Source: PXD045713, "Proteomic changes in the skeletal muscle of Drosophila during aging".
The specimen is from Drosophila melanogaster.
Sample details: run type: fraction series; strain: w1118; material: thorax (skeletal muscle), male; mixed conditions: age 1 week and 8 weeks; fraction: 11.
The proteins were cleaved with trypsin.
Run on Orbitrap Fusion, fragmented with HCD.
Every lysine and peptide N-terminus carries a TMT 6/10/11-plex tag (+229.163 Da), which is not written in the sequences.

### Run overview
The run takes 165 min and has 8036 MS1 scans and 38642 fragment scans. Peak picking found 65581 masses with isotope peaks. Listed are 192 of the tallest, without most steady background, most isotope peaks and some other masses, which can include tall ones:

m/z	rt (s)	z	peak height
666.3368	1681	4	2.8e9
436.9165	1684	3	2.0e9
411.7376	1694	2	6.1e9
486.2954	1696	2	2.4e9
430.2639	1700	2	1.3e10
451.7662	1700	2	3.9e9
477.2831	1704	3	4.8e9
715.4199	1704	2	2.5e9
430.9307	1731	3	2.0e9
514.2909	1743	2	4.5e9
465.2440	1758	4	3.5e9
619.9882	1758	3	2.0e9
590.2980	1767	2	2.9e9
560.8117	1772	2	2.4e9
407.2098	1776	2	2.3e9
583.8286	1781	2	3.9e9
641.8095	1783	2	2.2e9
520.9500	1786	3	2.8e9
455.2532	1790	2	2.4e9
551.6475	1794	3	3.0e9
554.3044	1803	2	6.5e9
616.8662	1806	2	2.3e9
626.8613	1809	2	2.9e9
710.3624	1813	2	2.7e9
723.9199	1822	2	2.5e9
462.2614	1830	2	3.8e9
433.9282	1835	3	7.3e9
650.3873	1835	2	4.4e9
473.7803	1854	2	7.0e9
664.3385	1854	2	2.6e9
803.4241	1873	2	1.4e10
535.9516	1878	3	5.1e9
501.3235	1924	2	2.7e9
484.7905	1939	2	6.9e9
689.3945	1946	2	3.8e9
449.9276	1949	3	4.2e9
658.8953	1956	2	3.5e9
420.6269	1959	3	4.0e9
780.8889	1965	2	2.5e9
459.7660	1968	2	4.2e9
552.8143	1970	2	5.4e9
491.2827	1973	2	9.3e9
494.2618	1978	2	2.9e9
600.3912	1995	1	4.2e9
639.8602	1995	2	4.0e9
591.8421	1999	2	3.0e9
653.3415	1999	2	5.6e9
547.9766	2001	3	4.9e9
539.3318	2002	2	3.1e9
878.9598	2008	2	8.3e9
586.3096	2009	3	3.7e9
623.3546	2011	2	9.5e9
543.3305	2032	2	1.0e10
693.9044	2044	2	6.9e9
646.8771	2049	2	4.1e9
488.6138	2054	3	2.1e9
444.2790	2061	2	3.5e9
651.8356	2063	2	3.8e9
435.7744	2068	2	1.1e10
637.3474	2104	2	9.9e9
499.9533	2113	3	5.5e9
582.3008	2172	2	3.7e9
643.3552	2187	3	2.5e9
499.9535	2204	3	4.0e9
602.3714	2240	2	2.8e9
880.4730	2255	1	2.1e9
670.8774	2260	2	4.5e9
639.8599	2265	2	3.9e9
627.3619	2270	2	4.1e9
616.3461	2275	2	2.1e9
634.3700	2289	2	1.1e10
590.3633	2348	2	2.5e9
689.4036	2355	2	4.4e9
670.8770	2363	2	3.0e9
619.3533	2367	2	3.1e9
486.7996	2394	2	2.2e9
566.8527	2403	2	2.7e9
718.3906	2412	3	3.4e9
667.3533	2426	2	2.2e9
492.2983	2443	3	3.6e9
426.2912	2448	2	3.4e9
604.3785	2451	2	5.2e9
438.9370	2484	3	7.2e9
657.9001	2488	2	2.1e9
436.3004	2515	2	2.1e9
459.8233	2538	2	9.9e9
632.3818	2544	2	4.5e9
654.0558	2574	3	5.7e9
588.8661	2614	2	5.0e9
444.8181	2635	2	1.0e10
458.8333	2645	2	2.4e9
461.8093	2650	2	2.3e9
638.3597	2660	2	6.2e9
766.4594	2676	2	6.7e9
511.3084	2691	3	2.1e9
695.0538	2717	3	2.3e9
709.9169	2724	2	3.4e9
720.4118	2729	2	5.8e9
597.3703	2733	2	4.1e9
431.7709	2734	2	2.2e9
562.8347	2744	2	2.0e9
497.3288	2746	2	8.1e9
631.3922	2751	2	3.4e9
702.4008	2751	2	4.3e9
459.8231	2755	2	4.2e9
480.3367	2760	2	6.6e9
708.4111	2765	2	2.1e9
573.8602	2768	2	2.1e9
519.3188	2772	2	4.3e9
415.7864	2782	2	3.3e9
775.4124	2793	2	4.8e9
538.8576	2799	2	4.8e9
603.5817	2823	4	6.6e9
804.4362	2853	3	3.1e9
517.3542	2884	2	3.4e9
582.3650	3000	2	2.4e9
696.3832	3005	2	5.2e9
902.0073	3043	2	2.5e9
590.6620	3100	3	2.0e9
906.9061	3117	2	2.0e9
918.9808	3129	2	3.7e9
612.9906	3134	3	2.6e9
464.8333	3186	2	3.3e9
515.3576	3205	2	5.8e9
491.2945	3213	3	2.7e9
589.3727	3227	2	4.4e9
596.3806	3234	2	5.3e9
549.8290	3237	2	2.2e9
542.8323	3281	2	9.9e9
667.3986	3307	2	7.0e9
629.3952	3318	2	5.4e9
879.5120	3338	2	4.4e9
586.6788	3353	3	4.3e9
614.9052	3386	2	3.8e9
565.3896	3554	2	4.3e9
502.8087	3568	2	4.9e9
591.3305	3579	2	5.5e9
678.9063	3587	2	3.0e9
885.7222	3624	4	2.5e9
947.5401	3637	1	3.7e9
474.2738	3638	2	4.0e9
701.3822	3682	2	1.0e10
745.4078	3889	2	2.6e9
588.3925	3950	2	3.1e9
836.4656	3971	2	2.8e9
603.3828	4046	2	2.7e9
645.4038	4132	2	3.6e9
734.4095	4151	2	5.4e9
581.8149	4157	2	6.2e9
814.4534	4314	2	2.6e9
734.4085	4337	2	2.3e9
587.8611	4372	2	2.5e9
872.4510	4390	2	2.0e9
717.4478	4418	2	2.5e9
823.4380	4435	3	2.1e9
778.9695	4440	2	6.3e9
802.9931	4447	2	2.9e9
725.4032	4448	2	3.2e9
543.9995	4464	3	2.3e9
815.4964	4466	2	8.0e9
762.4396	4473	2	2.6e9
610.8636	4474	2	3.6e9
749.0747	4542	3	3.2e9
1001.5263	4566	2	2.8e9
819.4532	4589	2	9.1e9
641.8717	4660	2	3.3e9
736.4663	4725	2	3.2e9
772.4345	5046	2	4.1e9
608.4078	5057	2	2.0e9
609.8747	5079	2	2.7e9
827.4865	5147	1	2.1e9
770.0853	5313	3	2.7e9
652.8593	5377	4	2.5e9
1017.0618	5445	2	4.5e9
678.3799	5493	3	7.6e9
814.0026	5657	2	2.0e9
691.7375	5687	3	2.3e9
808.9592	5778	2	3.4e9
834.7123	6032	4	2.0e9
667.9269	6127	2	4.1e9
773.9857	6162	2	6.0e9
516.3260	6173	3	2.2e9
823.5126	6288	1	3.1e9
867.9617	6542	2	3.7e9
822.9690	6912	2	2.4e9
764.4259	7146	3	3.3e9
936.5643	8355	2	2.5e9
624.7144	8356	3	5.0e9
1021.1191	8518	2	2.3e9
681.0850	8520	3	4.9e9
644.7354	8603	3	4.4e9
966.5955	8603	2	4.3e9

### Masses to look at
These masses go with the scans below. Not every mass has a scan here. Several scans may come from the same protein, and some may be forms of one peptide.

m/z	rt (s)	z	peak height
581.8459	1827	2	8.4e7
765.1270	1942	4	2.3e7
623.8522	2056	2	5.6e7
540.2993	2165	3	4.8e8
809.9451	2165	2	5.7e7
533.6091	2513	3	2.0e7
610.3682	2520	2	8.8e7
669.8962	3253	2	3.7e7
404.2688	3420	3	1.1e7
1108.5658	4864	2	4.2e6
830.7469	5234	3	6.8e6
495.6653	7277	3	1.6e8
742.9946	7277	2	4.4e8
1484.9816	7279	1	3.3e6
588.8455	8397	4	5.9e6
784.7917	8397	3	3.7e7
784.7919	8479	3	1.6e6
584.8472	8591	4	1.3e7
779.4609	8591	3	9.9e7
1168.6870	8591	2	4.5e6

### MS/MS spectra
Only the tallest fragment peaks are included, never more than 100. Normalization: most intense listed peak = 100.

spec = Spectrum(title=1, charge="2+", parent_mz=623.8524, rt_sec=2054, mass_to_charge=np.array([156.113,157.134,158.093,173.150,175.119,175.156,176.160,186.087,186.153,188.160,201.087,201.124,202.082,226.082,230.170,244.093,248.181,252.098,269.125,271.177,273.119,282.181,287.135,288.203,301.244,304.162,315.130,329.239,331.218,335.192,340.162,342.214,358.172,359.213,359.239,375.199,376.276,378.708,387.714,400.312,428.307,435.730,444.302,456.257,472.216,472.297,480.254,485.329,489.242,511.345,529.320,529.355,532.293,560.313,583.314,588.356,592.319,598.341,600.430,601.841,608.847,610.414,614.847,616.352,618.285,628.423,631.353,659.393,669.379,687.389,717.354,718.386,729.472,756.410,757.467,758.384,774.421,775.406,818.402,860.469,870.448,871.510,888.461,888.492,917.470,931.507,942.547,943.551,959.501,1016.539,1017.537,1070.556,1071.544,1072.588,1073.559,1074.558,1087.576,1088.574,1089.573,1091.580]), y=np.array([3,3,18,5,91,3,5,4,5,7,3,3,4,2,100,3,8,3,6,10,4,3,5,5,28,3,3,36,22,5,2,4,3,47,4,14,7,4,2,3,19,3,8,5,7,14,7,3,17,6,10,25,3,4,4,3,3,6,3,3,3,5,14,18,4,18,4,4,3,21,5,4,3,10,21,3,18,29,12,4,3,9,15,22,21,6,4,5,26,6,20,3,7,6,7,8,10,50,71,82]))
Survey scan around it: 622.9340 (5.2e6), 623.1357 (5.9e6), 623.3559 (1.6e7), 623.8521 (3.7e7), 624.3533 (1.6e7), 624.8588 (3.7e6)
Interpretation: EIGSASNALR
Chance of being right: 0.99
Protein: U1 small nuclear ribonucleoprotein A (snf, P43332)
Matched peaks: 230.17 = tag ion; 175.12 = y1; 359.21 = b1; 775.41 = y8; 959.50 = b8; 331.22 = a1; 888.49 = y9; 687.39 = b5; 774.42 = b6; 616.35 = b4; 158.09 = y1-NH3; 888.46 = b7; 472.30 = b2; 614.85 = prec-H2O^2+; 529.32 = b3; 756.41 = b6-H2O; 271.18 = y2-NH3; 444.30 = a2; 598.34 = b4-H2O; 1072.59 = b9; 931.51 = a8; 456.26 = y4-NH3; 288.20 = y2; 560.31 = y5; 359.24 = y3; 273.12 = int ASN; 718.39 = y7; 631.35 = y6; 860.47 = a7; 659.39 = a5; 342.21 = y3-NH3; 669.38 = b5-H2O; 870.45 = b7-H2O; 588.36 = a4; 758.38 = y8-NH3
Likely co-fragmented peptide: VVTVENAER, charge 2, m/z 623.35; its peaks: 304.16 = y2; 375.20 = y3; 428.31 = b2; 489.24 = y4; 529.36 = b3; 618.29 = y5; 628.42 = b4; 717.35 = y6; 757.47 = b5; 818.40 = y7; 871.51 = b6; 917.47 = y8; 942.55 = b7

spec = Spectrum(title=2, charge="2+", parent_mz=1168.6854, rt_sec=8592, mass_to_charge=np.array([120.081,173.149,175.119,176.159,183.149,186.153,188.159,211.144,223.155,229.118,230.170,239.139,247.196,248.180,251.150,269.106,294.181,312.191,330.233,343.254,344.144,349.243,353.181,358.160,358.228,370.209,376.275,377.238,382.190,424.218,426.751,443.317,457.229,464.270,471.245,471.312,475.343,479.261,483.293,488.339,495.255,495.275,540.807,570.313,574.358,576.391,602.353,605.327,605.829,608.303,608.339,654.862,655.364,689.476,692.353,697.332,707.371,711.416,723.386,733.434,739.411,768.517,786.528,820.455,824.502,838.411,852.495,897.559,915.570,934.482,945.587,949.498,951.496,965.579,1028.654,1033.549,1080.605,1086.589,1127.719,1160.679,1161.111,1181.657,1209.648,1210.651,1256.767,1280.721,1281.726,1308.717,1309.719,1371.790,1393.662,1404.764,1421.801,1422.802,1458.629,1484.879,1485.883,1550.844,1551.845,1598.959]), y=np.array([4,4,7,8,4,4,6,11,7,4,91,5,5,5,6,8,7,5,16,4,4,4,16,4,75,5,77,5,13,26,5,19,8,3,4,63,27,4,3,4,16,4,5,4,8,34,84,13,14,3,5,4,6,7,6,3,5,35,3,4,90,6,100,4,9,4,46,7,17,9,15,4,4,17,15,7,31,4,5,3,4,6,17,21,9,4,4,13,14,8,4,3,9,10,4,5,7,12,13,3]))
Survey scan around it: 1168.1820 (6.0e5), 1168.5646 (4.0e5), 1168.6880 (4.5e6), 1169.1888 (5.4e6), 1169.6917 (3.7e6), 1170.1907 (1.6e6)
Interpretation: QIMHIIDEVLEPLTVK
Chance of being right: 0.99
Protein: Fasciclin-1 (Fas1, P10674)
Matched peaks: 786.53 = y5; 230.17 = tag ion; 739.41 = b4; 602.35 = b3; 376.28 = y1; 358.23 = b1; 471.31 = b2; 852.50 = b5; 711.42 = a4; 576.39 = y3; 1080.61 = b7; 475.34 = y2; 1210.65 = b8 iso1; 443.32 = a2; 1209.65 = b8; 915.57 = y6; 965.58 = b6; 330.23 = a1; 1028.65 = y7; 605.83 = b8^2+ iso1; 1309.72 = b9 iso1; 1551.85 = b11 iso1; 1308.72 = b9; 382.19 = int IMH; 605.33 = b8^2+; 1550.84 = b11; 211.14 = int PL; 1422.80 = b10 iso1; 824.50 = a5; 1256.77 = y9; 1421.80 = b10; 574.36 = a3; 269.11 = int MH; 457.23 = int IDEV; 1371.79 = y10; 897.56 = y6-H2O; 689.48 = y4; 223.16 = int HI-CO; 294.18 = int PLT-H2O; 1485.88 = y11 iso1; 1181.66 = a8; 655.36 = b9^2+ iso1; 251.15 = int HI; 768.52 = y5-H2O; 312.19 = int PLT; 1484.88 = y11; 1127.72 = y8; 654.86 = b9^2+; 1281.73 = a9 iso1; 183.15 = int PL-CO; 479.26 = int HIID; 344.14 = int DEV; 495.28 = int IMHI; 229.12 = int ID; 1280.72 = a9; 471.25 = int IIDE; 358.16 = int IDE; 1404.76 = b10-NH3

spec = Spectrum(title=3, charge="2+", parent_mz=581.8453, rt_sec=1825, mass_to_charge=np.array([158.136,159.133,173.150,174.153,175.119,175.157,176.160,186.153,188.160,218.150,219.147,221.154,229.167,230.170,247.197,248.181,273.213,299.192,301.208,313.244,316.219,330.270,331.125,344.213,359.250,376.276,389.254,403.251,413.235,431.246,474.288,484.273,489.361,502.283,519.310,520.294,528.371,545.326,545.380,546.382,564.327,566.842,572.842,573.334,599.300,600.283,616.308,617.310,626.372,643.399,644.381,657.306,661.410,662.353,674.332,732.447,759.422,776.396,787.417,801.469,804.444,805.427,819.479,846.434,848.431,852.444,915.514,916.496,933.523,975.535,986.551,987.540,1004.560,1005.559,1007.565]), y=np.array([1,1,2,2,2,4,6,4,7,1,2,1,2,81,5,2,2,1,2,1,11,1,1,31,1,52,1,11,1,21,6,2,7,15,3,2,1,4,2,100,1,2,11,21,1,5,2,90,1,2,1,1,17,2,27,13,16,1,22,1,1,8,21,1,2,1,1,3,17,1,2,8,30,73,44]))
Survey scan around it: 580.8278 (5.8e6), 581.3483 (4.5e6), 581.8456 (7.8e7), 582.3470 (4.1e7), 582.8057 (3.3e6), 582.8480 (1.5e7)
Interpretation: NSADGIK
Chance of being right: 0.99
Protein: Succinate-semialdehyde dehydrogenase (Ssadh, Q9VBP6)
Matched peaks: 546.38 = y3; 617.31 = b4; 230.17 = tag ion; 376.28 = y1; 344.21 = b1; 674.33 = b5; 787.42 = b6; 573.33 = prec-NH3^2+; 431.25 = b2; 819.48 = y6; 661.41 = y4; 759.42 = a6; 502.28 = b3; 732.45 = y5; 403.25 = a2; 316.22 = a1; 572.84 = prec-H2O^2+; 489.36 = y2; 474.29 = a3; 600.28 = b4-NH3; 484.27 = b3-H2O; 643.40 = y4-H2O; 599.30 = b4-H2O; 801.47 = y6-H2O; 528.37 = y3-H2O; 644.38 = y4-NH3; 657.31 = b5-NH3; 359.25 = y1-NH3; 413.24 = b2-H2O; 331.13 = int SADG

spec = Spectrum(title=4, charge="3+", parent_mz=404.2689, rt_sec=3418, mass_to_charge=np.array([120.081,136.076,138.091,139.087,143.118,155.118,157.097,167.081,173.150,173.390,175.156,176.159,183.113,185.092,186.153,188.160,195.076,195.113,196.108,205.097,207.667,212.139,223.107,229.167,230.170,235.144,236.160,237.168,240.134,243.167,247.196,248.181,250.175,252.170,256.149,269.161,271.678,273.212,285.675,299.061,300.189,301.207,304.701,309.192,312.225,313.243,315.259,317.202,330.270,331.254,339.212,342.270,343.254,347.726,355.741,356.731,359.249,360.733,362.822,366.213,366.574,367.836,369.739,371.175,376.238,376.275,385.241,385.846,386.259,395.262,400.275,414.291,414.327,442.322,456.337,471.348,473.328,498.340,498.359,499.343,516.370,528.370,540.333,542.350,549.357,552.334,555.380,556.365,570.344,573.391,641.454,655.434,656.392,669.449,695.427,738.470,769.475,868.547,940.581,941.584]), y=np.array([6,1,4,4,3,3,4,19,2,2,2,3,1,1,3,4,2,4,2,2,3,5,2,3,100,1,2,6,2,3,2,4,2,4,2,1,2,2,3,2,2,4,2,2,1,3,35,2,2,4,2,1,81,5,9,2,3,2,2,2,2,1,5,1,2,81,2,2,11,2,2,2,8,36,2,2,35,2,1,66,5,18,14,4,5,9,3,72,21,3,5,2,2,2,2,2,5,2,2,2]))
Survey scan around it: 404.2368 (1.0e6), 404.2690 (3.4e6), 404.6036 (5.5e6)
Interpretation: unidentified

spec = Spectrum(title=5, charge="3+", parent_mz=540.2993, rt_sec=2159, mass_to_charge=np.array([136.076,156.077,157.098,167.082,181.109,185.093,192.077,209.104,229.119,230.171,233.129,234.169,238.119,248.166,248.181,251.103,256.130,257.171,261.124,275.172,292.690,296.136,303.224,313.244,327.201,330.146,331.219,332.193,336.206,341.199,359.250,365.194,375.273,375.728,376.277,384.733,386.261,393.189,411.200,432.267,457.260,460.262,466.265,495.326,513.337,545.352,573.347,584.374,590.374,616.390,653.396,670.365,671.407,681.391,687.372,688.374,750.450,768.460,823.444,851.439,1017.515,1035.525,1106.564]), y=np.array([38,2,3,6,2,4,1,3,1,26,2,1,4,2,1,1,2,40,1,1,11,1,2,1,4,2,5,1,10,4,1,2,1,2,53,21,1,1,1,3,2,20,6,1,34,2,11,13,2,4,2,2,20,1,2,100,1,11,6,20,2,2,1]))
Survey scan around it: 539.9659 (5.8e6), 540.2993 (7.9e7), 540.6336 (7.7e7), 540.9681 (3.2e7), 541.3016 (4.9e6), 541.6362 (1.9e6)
Interpretation: TELDYPSAHK
Chance of being right: 0.99
Protein: Fasciclin-1 (Fas1, P10674)
Matched peaks: 688.37 = b4; 376.28 = y1; 257.17 = y2^2+; 136.08 = imm. Y; 513.34 = y2; 230.17 = tag ion; 384.73 = y5^2+; 851.44 = b5; 671.41 = y4; 460.26 = b2; 584.37 = y3; 768.46 = y5; 292.69 = y3^2+; 573.35 = b3; 336.21 = y4^2+; 823.44 = a5; 167.08 = int PS-H2O; 466.27 = y6^2+; 331.22 = b1; 185.09 = int PS; 238.12 = int PSA-H2O; 327.20 = y4-H2O^2+; 157.10 = int PS-CO; 209.10 = int AH; 432.27 = a2; 375.73 = y5-H2O^2+; 653.40 = y4-H2O; 1035.53 = b7; 545.35 = a3; 303.22 = a1; 181.11 = int AH-CO; 233.13 = int YP-CO; 256.13 = int PSA; 670.37 = b4-H2O; 457.26 = y6-H2O^2+; 1017.52 = b7-H2O; 393.19 = int PSAH; 495.33 = y2-H2O; 261.12 = int YP; 750.45 = y5-H2O; 359.25 = y1-NH3; 229.12 = int LD; 1106.56 = b8; 296.14 = int SAH

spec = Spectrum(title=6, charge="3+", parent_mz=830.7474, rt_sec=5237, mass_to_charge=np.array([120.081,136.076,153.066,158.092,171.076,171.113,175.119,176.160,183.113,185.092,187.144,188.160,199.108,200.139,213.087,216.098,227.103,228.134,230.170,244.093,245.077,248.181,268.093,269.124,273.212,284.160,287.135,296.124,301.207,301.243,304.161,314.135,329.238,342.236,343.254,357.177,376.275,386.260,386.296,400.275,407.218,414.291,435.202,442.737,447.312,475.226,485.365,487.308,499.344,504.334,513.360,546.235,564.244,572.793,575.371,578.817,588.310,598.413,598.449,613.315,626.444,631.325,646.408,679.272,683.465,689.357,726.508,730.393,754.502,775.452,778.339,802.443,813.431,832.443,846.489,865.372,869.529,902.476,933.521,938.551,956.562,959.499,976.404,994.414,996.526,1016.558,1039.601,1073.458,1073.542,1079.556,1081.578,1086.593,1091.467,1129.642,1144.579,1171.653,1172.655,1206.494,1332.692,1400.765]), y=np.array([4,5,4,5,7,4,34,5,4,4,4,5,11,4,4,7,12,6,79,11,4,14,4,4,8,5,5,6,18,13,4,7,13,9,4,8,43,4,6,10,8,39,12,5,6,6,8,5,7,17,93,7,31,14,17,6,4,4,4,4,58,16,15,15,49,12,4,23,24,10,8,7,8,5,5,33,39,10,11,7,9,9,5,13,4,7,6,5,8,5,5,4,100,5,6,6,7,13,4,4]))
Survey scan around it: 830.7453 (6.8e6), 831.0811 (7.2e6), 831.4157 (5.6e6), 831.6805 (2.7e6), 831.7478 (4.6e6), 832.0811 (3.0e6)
Interpretation: ALVIGADSTNLDPESVDEMER
Chance of being right: 0.99
Protein: Patronin (Patronin, A1ZAU8)
Matched peaks: 1091.47 = y9; 513.36 = b3; 230.17 = tag ion; 626.44 = b4; 683.47 = b5; 869.53 = b7; 414.29 = b2; 175.12 = y1; 865.37 = y7; 564.24 = y4; 754.50 = b6; 301.21 = b1; 679.27 = y5; 1206.49 = y10; 994.41 = y8; 227.10 = int PE; 435.20 = y3; 244.09 = int GAD; 199.11 = int PE-CO; 956.56 = b8; 357.18 = int IGAD; 485.37 = a3; 778.34 = y6; 273.21 = a1; 546.24 = y9^2+; 938.55 = b8-H2O; 314.14 = int PES; 216.10 = int TN; 1172.66 = b10 iso1; 228.13 = int NL; 386.30 = a2; 296.12 = int PES-H2O; 1171.65 = b10; 1039.60 = b9-H2O; 287.14 = y2-NH3; 1073.46 = y9-H2O; 158.09 = y1-NH3; 976.40 = y8-H2O; 726.51 = a6; 245.08 = int DE; 171.11 = int IG; 200.14 = int NL-CO; 598.45 = a4; 185.09 = int DP-CO; 304.16 = y2; 213.09 = int DP

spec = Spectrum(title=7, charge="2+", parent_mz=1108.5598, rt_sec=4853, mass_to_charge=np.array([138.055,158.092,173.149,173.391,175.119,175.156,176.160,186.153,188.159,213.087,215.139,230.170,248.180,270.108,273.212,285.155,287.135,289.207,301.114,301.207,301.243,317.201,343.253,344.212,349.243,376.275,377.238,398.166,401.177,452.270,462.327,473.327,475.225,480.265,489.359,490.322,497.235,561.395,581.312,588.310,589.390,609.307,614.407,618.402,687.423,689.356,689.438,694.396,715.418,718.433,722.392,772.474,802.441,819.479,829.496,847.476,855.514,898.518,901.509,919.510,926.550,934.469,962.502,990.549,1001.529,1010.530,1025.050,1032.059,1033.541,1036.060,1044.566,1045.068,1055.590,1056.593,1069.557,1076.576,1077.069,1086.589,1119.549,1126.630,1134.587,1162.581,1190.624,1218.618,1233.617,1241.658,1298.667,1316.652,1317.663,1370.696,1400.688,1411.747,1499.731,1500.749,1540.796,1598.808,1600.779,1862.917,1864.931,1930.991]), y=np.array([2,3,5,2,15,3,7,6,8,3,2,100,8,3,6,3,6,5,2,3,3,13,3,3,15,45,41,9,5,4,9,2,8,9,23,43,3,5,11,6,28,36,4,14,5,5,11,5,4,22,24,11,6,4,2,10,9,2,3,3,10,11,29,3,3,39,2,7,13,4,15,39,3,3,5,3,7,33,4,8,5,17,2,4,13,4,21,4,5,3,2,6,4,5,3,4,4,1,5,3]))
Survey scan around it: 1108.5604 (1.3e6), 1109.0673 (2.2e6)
Interpretation: FLVEEDAEAM[+15.9949]M[+15.9949]AELK
Chance of being right: 0.90
Protein: Troponin C, isoform 1 (TpnC41C, P47947)
Matched peaks: 230.17 = tag ion; 376.28 = y1; 490.32 = b2; 377.24 = b1; 962.50 = b6; 589.39 = b3; 489.36 = y2; 718.43 = b4; 1162.58 = b8; 349.24 = a1; 618.40 = y3; 1033.54 = b7; 1233.62 = b9; 689.44 = y4; 772.47 = y5-CH4SO; 847.48 = b5; 462.33 = a2; 1317.66 = b10-CH4SO iso1; 1134.59 = a8; 561.40 = a3; 1316.65 = b10-CH4SO; 819.48 = a5; 919.51 = y6-CH4SO; 990.55 = y7-CH4SO; 1190.62 = y9-CH4SO

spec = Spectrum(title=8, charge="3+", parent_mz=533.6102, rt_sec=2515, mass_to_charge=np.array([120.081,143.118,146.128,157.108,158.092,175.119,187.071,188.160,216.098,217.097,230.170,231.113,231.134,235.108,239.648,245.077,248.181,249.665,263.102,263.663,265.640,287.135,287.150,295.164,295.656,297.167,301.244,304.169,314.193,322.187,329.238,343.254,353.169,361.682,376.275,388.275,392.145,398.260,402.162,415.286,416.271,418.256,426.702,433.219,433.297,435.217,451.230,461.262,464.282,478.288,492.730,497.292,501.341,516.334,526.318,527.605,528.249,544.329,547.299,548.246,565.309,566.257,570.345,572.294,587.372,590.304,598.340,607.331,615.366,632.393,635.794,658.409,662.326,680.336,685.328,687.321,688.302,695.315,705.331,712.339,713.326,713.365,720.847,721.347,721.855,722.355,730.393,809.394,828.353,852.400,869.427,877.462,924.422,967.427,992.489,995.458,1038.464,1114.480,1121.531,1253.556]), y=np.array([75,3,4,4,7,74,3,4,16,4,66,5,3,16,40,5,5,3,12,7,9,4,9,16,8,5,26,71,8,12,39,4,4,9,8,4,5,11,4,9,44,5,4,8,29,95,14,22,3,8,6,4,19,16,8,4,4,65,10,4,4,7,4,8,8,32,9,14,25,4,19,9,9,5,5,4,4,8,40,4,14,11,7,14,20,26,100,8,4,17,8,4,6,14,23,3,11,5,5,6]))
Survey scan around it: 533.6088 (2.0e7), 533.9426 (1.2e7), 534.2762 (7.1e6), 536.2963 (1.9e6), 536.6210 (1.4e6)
Interpretation: VSQADFDEFRR
Chance of being right: 0.99
Protein: RE03738p (CG6231, Q8SX51)
Matched peaks: 730.39 = b5; 435.22 = y6^2+; 120.08 = imm. F; 175.12 = y1; 304.17 = y4^2+; 230.17 = tag ion; 544.33 = b3; 416.27 = b2; 239.65 = y3^2+; 705.33 = y5-NH3; 329.24 = b1; 590.30 = y4-NH3; 722.36 = y5; 301.24 = a1; 615.37 = b4; 992.49 = b7; 461.26 = y3-NH3; 635.79 = y10^2+; 852.40 = y6-NH3; 295.16 = y4-H2O^2+; 216.10 = int SQ; 516.33 = a3; 235.11 = int DF-CO; 607.33 = y4; 967.43 = y7-NH3; 263.10 = int DF; 713.37 = b5-NH3; 1038.46 = y8-NH3; 398.26 = b2-H2O; 598.34 = b4-NH3; 361.68 = y5^2+; 295.66 = y4-NH3^2+; 314.19 = y2-NH3; 478.29 = y3; 433.22 = int EFR; 869.43 = y6; 587.37 = a4; 526.32 = b3-H2O; 158.09 = y1-NH3; 492.73 = y7^2+; 1253.56 = y10-NH3; 245.08 = int DE; 392.15 = int FDE; 1121.53 = b8; 877.46 = b6; 388.28 = a2; 402.16 = int SQAD; 157.11 = y1-H2O; 528.25 = y8^2+; 287.14 = int SQA; 353.17 = y5-NH3^2+; 548.25 = int DEFR; 426.70 = y6-NH3^2+; 527.61 = prec-H2O^3+; 187.07 = int AD; 231.13 = y3-NH3^2+

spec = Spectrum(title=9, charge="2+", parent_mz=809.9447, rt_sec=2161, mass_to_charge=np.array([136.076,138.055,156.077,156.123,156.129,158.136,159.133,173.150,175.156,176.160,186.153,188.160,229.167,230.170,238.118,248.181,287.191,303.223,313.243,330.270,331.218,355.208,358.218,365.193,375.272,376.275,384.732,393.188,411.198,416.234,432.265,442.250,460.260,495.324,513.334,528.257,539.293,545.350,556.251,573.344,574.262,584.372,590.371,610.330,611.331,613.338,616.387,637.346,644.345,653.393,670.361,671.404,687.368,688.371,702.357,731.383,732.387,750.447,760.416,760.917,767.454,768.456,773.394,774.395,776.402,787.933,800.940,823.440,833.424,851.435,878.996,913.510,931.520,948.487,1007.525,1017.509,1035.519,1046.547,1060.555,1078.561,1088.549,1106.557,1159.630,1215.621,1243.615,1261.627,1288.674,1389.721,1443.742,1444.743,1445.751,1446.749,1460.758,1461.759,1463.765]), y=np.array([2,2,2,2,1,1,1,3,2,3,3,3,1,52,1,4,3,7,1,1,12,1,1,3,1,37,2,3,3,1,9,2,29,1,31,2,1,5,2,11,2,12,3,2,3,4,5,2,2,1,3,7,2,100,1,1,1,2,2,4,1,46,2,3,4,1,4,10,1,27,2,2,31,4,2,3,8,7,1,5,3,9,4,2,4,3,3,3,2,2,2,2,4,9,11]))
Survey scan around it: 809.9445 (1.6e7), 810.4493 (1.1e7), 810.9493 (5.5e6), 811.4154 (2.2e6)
The same neutral mass as scan 5, in a different charge state and at about the same time. Shared peaks include that scan's b7, b8, y1, y2, y3, y4, y5 and y5^2+.
Interpretation: TELDYPSAHK
Chance of being right: 0.99
Protein: Fasciclin-1 (Fas1, P10674)
Matched peaks: 688.37 = b4; 230.17 = tag ion; 768.46 = y5; 376.28 = y1; 513.33 = y2; 931.52 = y6; 460.26 = b2; 851.44 = b5; 331.22 = b1; 584.37 = y3; 573.34 = b3; 823.44 = a5; 432.27 = a2; 1106.56 = b8; 1035.52 = b7; 303.22 = a1; 671.40 = y4; 1046.55 = y7; 545.35 = a3; 1078.56 = a8; 800.94 = prec-H2O^2+; 1159.63 = y8; 1243.62 = b9; 948.49 = b6; 670.36 = b4-H2O; 1088.55 = b8-H2O; 393.19 = int PSAH; 1017.51 = b7-H2O; 1288.67 = y9; 913.51 = y6-H2O; 1007.53 = a7; 750.45 = y5-H2O; 1215.62 = a9; 442.25 = b2-H2O; 136.08 = imm. Y; 384.73 = y5^2+; 833.42 = b5-H2O; 495.32 = y2-H2O; 653.39 = y4-H2O

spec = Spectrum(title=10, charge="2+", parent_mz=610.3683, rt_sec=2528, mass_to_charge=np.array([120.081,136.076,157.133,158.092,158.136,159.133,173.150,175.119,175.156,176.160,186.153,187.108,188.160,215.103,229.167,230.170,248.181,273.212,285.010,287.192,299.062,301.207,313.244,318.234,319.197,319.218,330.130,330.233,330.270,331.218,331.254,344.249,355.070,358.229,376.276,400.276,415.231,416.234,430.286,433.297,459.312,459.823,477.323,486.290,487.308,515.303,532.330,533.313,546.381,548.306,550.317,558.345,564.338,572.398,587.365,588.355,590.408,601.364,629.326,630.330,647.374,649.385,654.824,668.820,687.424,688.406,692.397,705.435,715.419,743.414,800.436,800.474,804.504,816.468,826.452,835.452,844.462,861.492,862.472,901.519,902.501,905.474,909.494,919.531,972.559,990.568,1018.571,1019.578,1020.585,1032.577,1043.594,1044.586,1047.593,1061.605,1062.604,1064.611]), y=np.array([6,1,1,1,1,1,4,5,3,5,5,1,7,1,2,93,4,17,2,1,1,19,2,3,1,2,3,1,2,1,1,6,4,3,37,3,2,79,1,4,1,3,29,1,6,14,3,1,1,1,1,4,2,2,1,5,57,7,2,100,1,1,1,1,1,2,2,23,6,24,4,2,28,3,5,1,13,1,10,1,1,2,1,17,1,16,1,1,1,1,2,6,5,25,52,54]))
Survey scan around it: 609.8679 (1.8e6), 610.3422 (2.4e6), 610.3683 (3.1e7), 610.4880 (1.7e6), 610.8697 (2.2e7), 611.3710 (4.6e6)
Interpretation: ADVDLTK
Chance of being right: 0.99
Protein: Small ribosomal subunit protein uS13 (RpS18, P41094)
Matched peaks: 630.33 = b4; 230.17 = tag ion; 416.23 = b2; 590.41 = y3; 376.28 = y1; 477.32 = y2; 804.50 = y5; 743.41 = b5; 705.44 = y4; 301.21 = b1; 273.21 = a1; 919.53 = y6; 515.30 = b3; 844.46 = b6; 601.36 = prec-H2O^2+; 487.31 = a3; 715.42 = a5; 826.45 = b6-H2O; 816.47 = a6; 330.13 = int DVD; 688.41 = y4-NH3; 572.40 = y3-H2O; 215.10 = int DV; 459.31 = y2-H2O; 187.11 = int DV-CO; 902.50 = y6-NH3; 901.52 = y6-H2O; 687.42 = y4-H2O

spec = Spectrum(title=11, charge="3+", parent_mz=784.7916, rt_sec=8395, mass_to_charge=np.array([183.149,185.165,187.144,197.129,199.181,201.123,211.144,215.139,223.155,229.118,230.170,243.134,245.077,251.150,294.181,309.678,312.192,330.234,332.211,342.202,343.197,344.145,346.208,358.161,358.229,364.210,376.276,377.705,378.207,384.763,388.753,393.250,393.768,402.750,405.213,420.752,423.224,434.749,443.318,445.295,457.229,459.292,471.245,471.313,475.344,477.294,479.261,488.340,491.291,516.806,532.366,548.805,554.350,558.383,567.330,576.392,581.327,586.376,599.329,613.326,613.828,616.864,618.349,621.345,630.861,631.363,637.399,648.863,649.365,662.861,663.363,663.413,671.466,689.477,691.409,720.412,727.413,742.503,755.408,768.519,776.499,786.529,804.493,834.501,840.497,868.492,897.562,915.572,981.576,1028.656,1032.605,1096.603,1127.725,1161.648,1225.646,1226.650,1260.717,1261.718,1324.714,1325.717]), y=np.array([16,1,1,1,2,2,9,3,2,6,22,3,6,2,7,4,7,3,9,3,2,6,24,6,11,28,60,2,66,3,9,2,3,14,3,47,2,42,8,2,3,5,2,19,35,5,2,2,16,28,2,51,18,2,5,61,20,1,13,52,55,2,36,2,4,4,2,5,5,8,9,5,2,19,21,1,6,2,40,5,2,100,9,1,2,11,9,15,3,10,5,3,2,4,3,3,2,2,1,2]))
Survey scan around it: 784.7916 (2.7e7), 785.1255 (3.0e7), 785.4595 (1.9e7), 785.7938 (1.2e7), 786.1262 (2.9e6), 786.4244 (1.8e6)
Against scan 2, this peptide measures about 16.00 Da heavier. Shared peaks include scan 2's y1, y2, y3, y4, y5, y6, y7 and y8. Moved by the same mass: that scan's b3 to 618.35, b4 to 755.41, b5 to 868.49, b6 to 981.58, b7 to 1096.60.
Interpretation: QIM[+15.9949]HIIDEVLEPLTVK
Chance of being right: 0.99
Protein: Fasciclin-1 (Fas1, P10674)
Matched peaks: 786.53 = y5; 378.21 = b4^2+; 576.39 = y3; 376.28 = y1; 613.83 = b8^2+ iso1; 613.33 = b8^2+; 548.81 = b7^2+; 434.75 = b5^2+; 755.41 = b4; 618.35 = b3; 475.34 = y2; 230.17 = tag ion; 691.41 = b4-CH4SO; 471.31 = b2; 689.48 = y4; 554.35 = b3-CH4SO; 491.29 = b6^2+; 183.15 = int PL-CO; 915.57 = y6; 358.23 = b1; 868.49 = b5; 1028.66 = y7; 211.14 = int PL; 804.49 = b5-CH4SO; 897.56 = y6-H2O; 663.36 = b9^2+ iso1; 443.32 = a2; 662.86 = b9^2+; 312.19 = int PLT; 294.18 = int PLT-H2O; 358.16 = int IDE; 344.15 = int DEV; 245.08 = int DE; 229.12 = int ID; 727.41 = a4; 768.52 = y5-H2O; 1032.61 = b7-CH4SO; 1161.65 = b8-CH4SO; 342.20 = int IID; 393.77 = y5^2+; 1096.60 = b7; 1226.65 = b8 iso1; 384.76 = y5-H2O^2+; 215.14 = int LT; 457.23 = int IDEV; 243.13 = int LE; 981.58 = b6; 1225.65 = b8; 330.23 = a1; 223.16 = int HI-CO; 840.50 = a5; 558.38 = y3-H2O; 1261.72 = b9-CH4SO iso1; 1260.72 = b9-CH4SO; 201.12 = int TV; 479.26 = int HIID; 671.47 = y4-H2O; 471.25 = int IIDE; 251.15 = int HI; 1127.73 = y8; 1325.72 = b9 iso1; 197.13 = int LT-H2O; 187.14 = int LT-CO; 1324.71 = b9

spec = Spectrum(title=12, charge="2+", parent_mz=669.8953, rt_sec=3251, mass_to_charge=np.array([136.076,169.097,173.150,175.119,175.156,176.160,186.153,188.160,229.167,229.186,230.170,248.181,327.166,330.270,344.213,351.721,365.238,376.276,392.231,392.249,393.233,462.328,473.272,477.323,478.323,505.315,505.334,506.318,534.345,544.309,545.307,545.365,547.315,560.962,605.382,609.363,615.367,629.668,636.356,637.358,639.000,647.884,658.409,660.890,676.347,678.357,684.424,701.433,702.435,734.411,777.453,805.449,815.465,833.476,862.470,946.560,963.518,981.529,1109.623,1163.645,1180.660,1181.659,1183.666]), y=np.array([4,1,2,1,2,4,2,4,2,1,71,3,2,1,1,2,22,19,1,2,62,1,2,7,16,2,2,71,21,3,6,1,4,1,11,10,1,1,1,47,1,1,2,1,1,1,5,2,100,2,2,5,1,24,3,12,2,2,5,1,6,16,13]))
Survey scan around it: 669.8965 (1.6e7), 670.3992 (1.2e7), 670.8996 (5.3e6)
Interpretation: YLMPAGTK
Chance of being right: 0.99
Protein: Transmembrane protein 14 homolog (CG5532, Q9W1K0)
Matched peaks: 702.44 = y5; 230.17 = tag ion; 506.32 = b2; 393.23 = b1; 637.36 = b3; 833.48 = y6; 365.24 = a1; 534.35 = y3; 376.28 = y1; 478.32 = a2; 946.56 = y7; 605.38 = y4; 609.36 = a3; 477.32 = y2; 684.42 = y5-H2O; 805.45 = b5; 136.08 = imm. Y; 862.47 = b6; 963.52 = b7; 351.72 = y5^2+; 777.45 = a5; 327.17 = int PAGT; 734.41 = b4; 660.89 = prec-H2O^2+; 815.47 = y6-H2O; 169.10 = int PA

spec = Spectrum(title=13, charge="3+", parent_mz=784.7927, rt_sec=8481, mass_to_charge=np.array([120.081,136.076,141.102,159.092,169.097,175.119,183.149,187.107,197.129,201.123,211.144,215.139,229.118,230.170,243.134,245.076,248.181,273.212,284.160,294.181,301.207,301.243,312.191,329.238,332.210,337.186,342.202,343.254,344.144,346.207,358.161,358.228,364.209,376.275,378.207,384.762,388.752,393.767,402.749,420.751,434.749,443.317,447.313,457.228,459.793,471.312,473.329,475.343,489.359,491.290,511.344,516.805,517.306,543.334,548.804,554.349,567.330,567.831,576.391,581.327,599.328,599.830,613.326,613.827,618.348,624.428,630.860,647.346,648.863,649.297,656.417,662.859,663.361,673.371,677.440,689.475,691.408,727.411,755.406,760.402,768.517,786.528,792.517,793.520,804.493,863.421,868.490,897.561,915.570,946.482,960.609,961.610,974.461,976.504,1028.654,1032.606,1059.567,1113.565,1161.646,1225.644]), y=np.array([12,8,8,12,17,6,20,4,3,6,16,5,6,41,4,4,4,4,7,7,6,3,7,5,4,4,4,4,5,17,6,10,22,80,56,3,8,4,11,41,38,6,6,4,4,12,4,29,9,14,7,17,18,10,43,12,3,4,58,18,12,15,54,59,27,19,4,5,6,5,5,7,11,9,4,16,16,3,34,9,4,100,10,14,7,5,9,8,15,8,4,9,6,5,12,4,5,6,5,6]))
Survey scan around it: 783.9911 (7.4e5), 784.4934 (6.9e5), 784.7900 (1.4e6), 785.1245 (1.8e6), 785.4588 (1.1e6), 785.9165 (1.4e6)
Same precursor as scan 11. The peaks in common include that scan's y1, y2, y3, y4, y5, y5^2+, y6 and y7.
Interpretation: QIM[+15.9949]HIIDEVLEPLTVK
Chance of being right: 0.99
Protein: Fasciclin-1 (Fas1, P10674)
Matched peaks: 786.53 = y5; 376.28 = y1; 613.83 = b8^2+ iso1; 576.39 = y3; 378.21 = b4^2+; 613.33 = b8^2+; 548.80 = b7^2+; 230.17 = tag ion; 434.75 = b5^2+; 755.41 = b4; 475.34 = y2; 618.35 = b3; 183.15 = int PL-CO; 691.41 = b4-CH4SO; 211.14 = int PL; 689.48 = y4; 915.57 = y6; 491.29 = b6^2+; 471.31 = b2; 1028.65 = y7; 554.35 = b3-CH4SO; 663.36 = b9^2+ iso1; 358.23 = b1; 868.49 = b5; 897.56 = y6-H2O; 662.86 = b9^2+; 804.49 = b5-CH4SO; 294.18 = int PLT-H2O; 312.19 = int PLT; 229.12 = int ID; 1225.64 = b8; 443.32 = a2; 201.12 = int TV; 358.16 = int IDE; 215.14 = int LT; 1161.65 = b8-CH4SO; 344.14 = int DEV; 1032.61 = b7-CH4SO; 243.13 = int LE; 768.52 = y5-H2O; 393.77 = y5^2+; 342.20 = int IID; 245.08 = int DE; 457.23 = int IDEV; 197.13 = int LT-H2O; 384.76 = y5-H2O^2+; 727.41 = a4

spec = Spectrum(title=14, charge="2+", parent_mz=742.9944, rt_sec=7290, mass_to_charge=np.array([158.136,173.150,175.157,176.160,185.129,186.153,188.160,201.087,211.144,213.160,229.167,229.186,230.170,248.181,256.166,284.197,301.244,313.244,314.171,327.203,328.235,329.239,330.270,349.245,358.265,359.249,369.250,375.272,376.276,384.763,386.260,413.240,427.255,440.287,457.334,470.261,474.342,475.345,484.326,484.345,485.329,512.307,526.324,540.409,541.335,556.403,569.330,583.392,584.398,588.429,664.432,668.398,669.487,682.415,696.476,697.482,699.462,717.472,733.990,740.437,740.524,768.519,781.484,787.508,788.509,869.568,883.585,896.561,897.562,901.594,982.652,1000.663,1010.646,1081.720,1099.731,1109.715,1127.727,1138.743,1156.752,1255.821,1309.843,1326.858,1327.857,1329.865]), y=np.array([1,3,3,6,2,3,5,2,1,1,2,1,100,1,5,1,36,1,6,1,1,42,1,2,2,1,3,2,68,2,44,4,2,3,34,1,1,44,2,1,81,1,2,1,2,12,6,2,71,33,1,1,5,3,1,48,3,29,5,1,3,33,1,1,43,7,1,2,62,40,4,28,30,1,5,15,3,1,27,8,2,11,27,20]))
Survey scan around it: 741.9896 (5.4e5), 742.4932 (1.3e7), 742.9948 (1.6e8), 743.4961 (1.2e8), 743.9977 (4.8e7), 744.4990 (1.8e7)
Interpretation: VGVVLAEIVK
Chance of being right: 0.99
Protein: Fasciclin-1 (Fas1, P10674)
Matched peaks: 230.17 = tag ion; 485.33 = b3; 584.40 = b4; 376.28 = y1; 897.56 = b7; 697.48 = b5; 475.35 = y2; 386.26 = b2; 788.51 = y5; 329.24 = b1; 901.59 = y6; 301.24 = a1; 457.33 = a3; 768.52 = b6; 588.43 = y3; 1010.65 = b8; 717.47 = y4; 1000.66 = y7; 1156.75 = y9; 1109.72 = b9; 556.40 = a4; 869.57 = a7; 314.17 = int LAE; 669.49 = a5; 733.99 = prec-H2O^2+; 256.17 = int GVV; 1099.73 = y8; 982.65 = y7-H2O; 413.24 = int VLAE; 699.46 = y4-H2O; 369.25 = int GVVL; 740.52 = a6; 358.27 = a2; 427.26 = int LAEI; 201.09 = int AE; 185.13 = int LA; 359.25 = y1-NH3; 213.16 = int VL; 883.59 = y6-H2O; 284.20 = int VLA; 1081.72 = y8-H2O; 1138.74 = y9-H2O

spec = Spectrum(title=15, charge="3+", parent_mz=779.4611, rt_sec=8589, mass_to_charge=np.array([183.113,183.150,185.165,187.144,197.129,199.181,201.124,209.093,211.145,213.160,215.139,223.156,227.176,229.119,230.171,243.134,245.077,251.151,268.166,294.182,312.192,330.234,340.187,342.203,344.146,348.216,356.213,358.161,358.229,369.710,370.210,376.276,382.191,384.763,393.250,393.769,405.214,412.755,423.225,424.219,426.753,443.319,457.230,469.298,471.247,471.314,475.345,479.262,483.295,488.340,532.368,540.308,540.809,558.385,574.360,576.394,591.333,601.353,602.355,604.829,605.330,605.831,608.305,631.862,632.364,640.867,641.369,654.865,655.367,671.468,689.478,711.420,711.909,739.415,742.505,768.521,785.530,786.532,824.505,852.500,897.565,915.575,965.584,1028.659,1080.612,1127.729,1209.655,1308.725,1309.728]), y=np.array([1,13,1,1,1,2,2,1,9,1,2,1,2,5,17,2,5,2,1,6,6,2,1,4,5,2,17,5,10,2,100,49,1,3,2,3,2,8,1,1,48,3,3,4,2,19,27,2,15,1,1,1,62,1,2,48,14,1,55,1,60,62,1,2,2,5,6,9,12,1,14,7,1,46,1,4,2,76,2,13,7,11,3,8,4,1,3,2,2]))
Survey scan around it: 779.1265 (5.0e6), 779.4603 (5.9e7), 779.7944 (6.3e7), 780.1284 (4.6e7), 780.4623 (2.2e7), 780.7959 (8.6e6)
Same neutral mass as scan 2, at another charge and at about the same time. Shared peaks include scan 2's y1, y2, y3, y4, y5, y6, y7 and y8.
Interpretation: QIMHIIDEVLEPLTVK
Chance of being right: 0.99
Protein: Fasciclin-1 (Fas1, P10674)
Matched peaks: 370.21 = b4^2+; 786.53 = y5; 605.83 = b8^2+ iso1; 540.81 = b7^2+; 605.33 = b8^2+; 602.36 = b3; 376.28 = y1; 426.75 = b5^2+; 576.39 = y3; 739.42 = b4; 475.35 = y2; 471.31 = b2; 230.17 = tag ion; 483.30 = b6^2+; 689.48 = y4; 852.50 = b5; 183.15 = int PL-CO; 655.37 = b9^2+ iso1; 915.58 = y6; 358.23 = b1; 654.87 = b9^2+; 211.15 = int PL; 1028.66 = y7; 711.42 = a4; 897.57 = y6-H2O; 312.19 = int PLT; 294.18 = int PLT-H2O; 358.16 = int IDE; 245.08 = int DE; 344.15 = int DEV; 229.12 = int ID; 1080.61 = b7; 342.20 = int IID; 768.52 = y5-H2O; 1209.66 = b8; 965.58 = b6; 393.77 = y5^2+; 384.76 = y5-H2O^2+; 457.23 = int IDEV; 443.32 = a2; 243.13 = int LE; 215.14 = int LT; 574.36 = a3; 479.26 = int HIID; 824.51 = a5; 201.12 = int TV; 330.23 = a1; 199.18 = int II-CO; 1309.73 = b9 iso1; 471.25 = int IIDE; 251.15 = int HI; 1308.73 = b9; 227.18 = int II; 558.39 = y3-H2O; 382.19 = int IMH; 223.16 = int HI-CO; 671.47 = y4-H2O; 340.19 = int LEP; 213.16 = int VL; 185.17 = int VL-CO; 183.11 = int TV-H2O; 1127.73 = y8; 187.14 = int LT-CO; 197.13 = int LT-H2O

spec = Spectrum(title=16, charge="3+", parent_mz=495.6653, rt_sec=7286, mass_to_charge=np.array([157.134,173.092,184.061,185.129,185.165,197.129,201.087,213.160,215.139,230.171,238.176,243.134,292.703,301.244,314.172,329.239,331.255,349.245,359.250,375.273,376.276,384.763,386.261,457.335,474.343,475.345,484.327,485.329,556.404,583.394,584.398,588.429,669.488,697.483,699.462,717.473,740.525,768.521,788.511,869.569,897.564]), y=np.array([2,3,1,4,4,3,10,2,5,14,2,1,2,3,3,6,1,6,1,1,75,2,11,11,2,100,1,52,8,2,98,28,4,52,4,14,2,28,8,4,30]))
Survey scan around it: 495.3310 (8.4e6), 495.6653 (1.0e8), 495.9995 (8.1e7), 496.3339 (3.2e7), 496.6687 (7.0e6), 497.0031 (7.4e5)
The same neutral mass as scan 14, at another charge and at about the same time. The peaks in common include scan 14's b5, b6, b7, y1, y2, y3, y4 and y5.
Interpretation: VGVVLAEIVK
Chance of being right: 0.99
Protein: Fasciclin-1 (Fas1, P10674)
Matched peaks: 475.35 = y2; 584.40 = b4; 376.28 = y1; 485.33 = b3; 697.48 = b5; 897.56 = b7; 588.43 = y3; 768.52 = b6; 230.17 = tag ion; 717.47 = y4; 386.26 = b2; 457.34 = a3; 201.09 = int AE; 788.51 = y5; 556.40 = a4; 329.24 = b1; 215.14 = int EI-CO; 185.17 = int VL-CO; 869.57 = a7; 699.46 = y4-H2O; 669.49 = a5; 185.13 = int LA; 314.17 = int LAE; 173.09 = int AE-CO; 301.24 = a1; 157.13 = int LA-CO; 213.16 = int VL; 238.18 = y2^2+; 740.53 = a6; 359.25 = y1-NH3; 243.13 = int EI

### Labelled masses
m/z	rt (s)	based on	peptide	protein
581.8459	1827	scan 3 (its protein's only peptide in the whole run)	NSADGIK	Ssadh (rests on one peptide)
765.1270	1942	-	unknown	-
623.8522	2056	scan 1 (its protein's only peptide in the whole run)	EIGSASNALR	snf (rests on one peptide)
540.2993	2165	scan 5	TELDYPSAHK	Fas1
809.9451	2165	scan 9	TELDYPSAHK	Fas1
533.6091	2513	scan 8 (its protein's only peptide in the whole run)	VSQADFDEFRR	RE03738p (Q8SX51) (rests on one peptide)
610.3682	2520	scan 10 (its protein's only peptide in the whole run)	ADVDLTK	RpS18 (rests on one peptide)
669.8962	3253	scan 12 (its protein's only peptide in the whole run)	YLMPAGTK	CG5532 (rests on one peptide)
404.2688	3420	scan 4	unknown	-
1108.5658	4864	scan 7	FLVEEDAEAM[+15.9949]M[+15.9949]AELK	TpnC41C
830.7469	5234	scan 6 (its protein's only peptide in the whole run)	ALVIGADSTNLDPESVDEMER	Patronin (rests on one peptide)
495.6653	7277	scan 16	VGVVLAEIVK	Fas1
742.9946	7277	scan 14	VGVVLAEIVK	Fas1
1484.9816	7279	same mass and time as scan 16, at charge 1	VGVVLAEIVK	Fas1
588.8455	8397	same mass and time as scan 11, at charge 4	QIM[+15.9949]HIIDEVLEPLTVK	Fas1
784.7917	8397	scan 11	QIM[+15.9949]HIIDEVLEPLTVK	Fas1
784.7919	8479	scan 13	QIM[+15.9949]HIIDEVLEPLTVK	Fas1
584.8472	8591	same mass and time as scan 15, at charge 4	QIMHIIDEVLEPLTVK	Fas1
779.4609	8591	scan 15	QIMHIIDEVLEPLTVK	Fas1
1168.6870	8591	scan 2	QIMHIIDEVLEPLTVK	Fas1

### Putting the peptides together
- Scans 2, 5, 9, 11, 13, 14, 15 and 16: 3 peptides of Fasciclin-1 (Fas1, P10674). These scans cover residues 135-150, 284-293 and 516-525 of its 652 residues.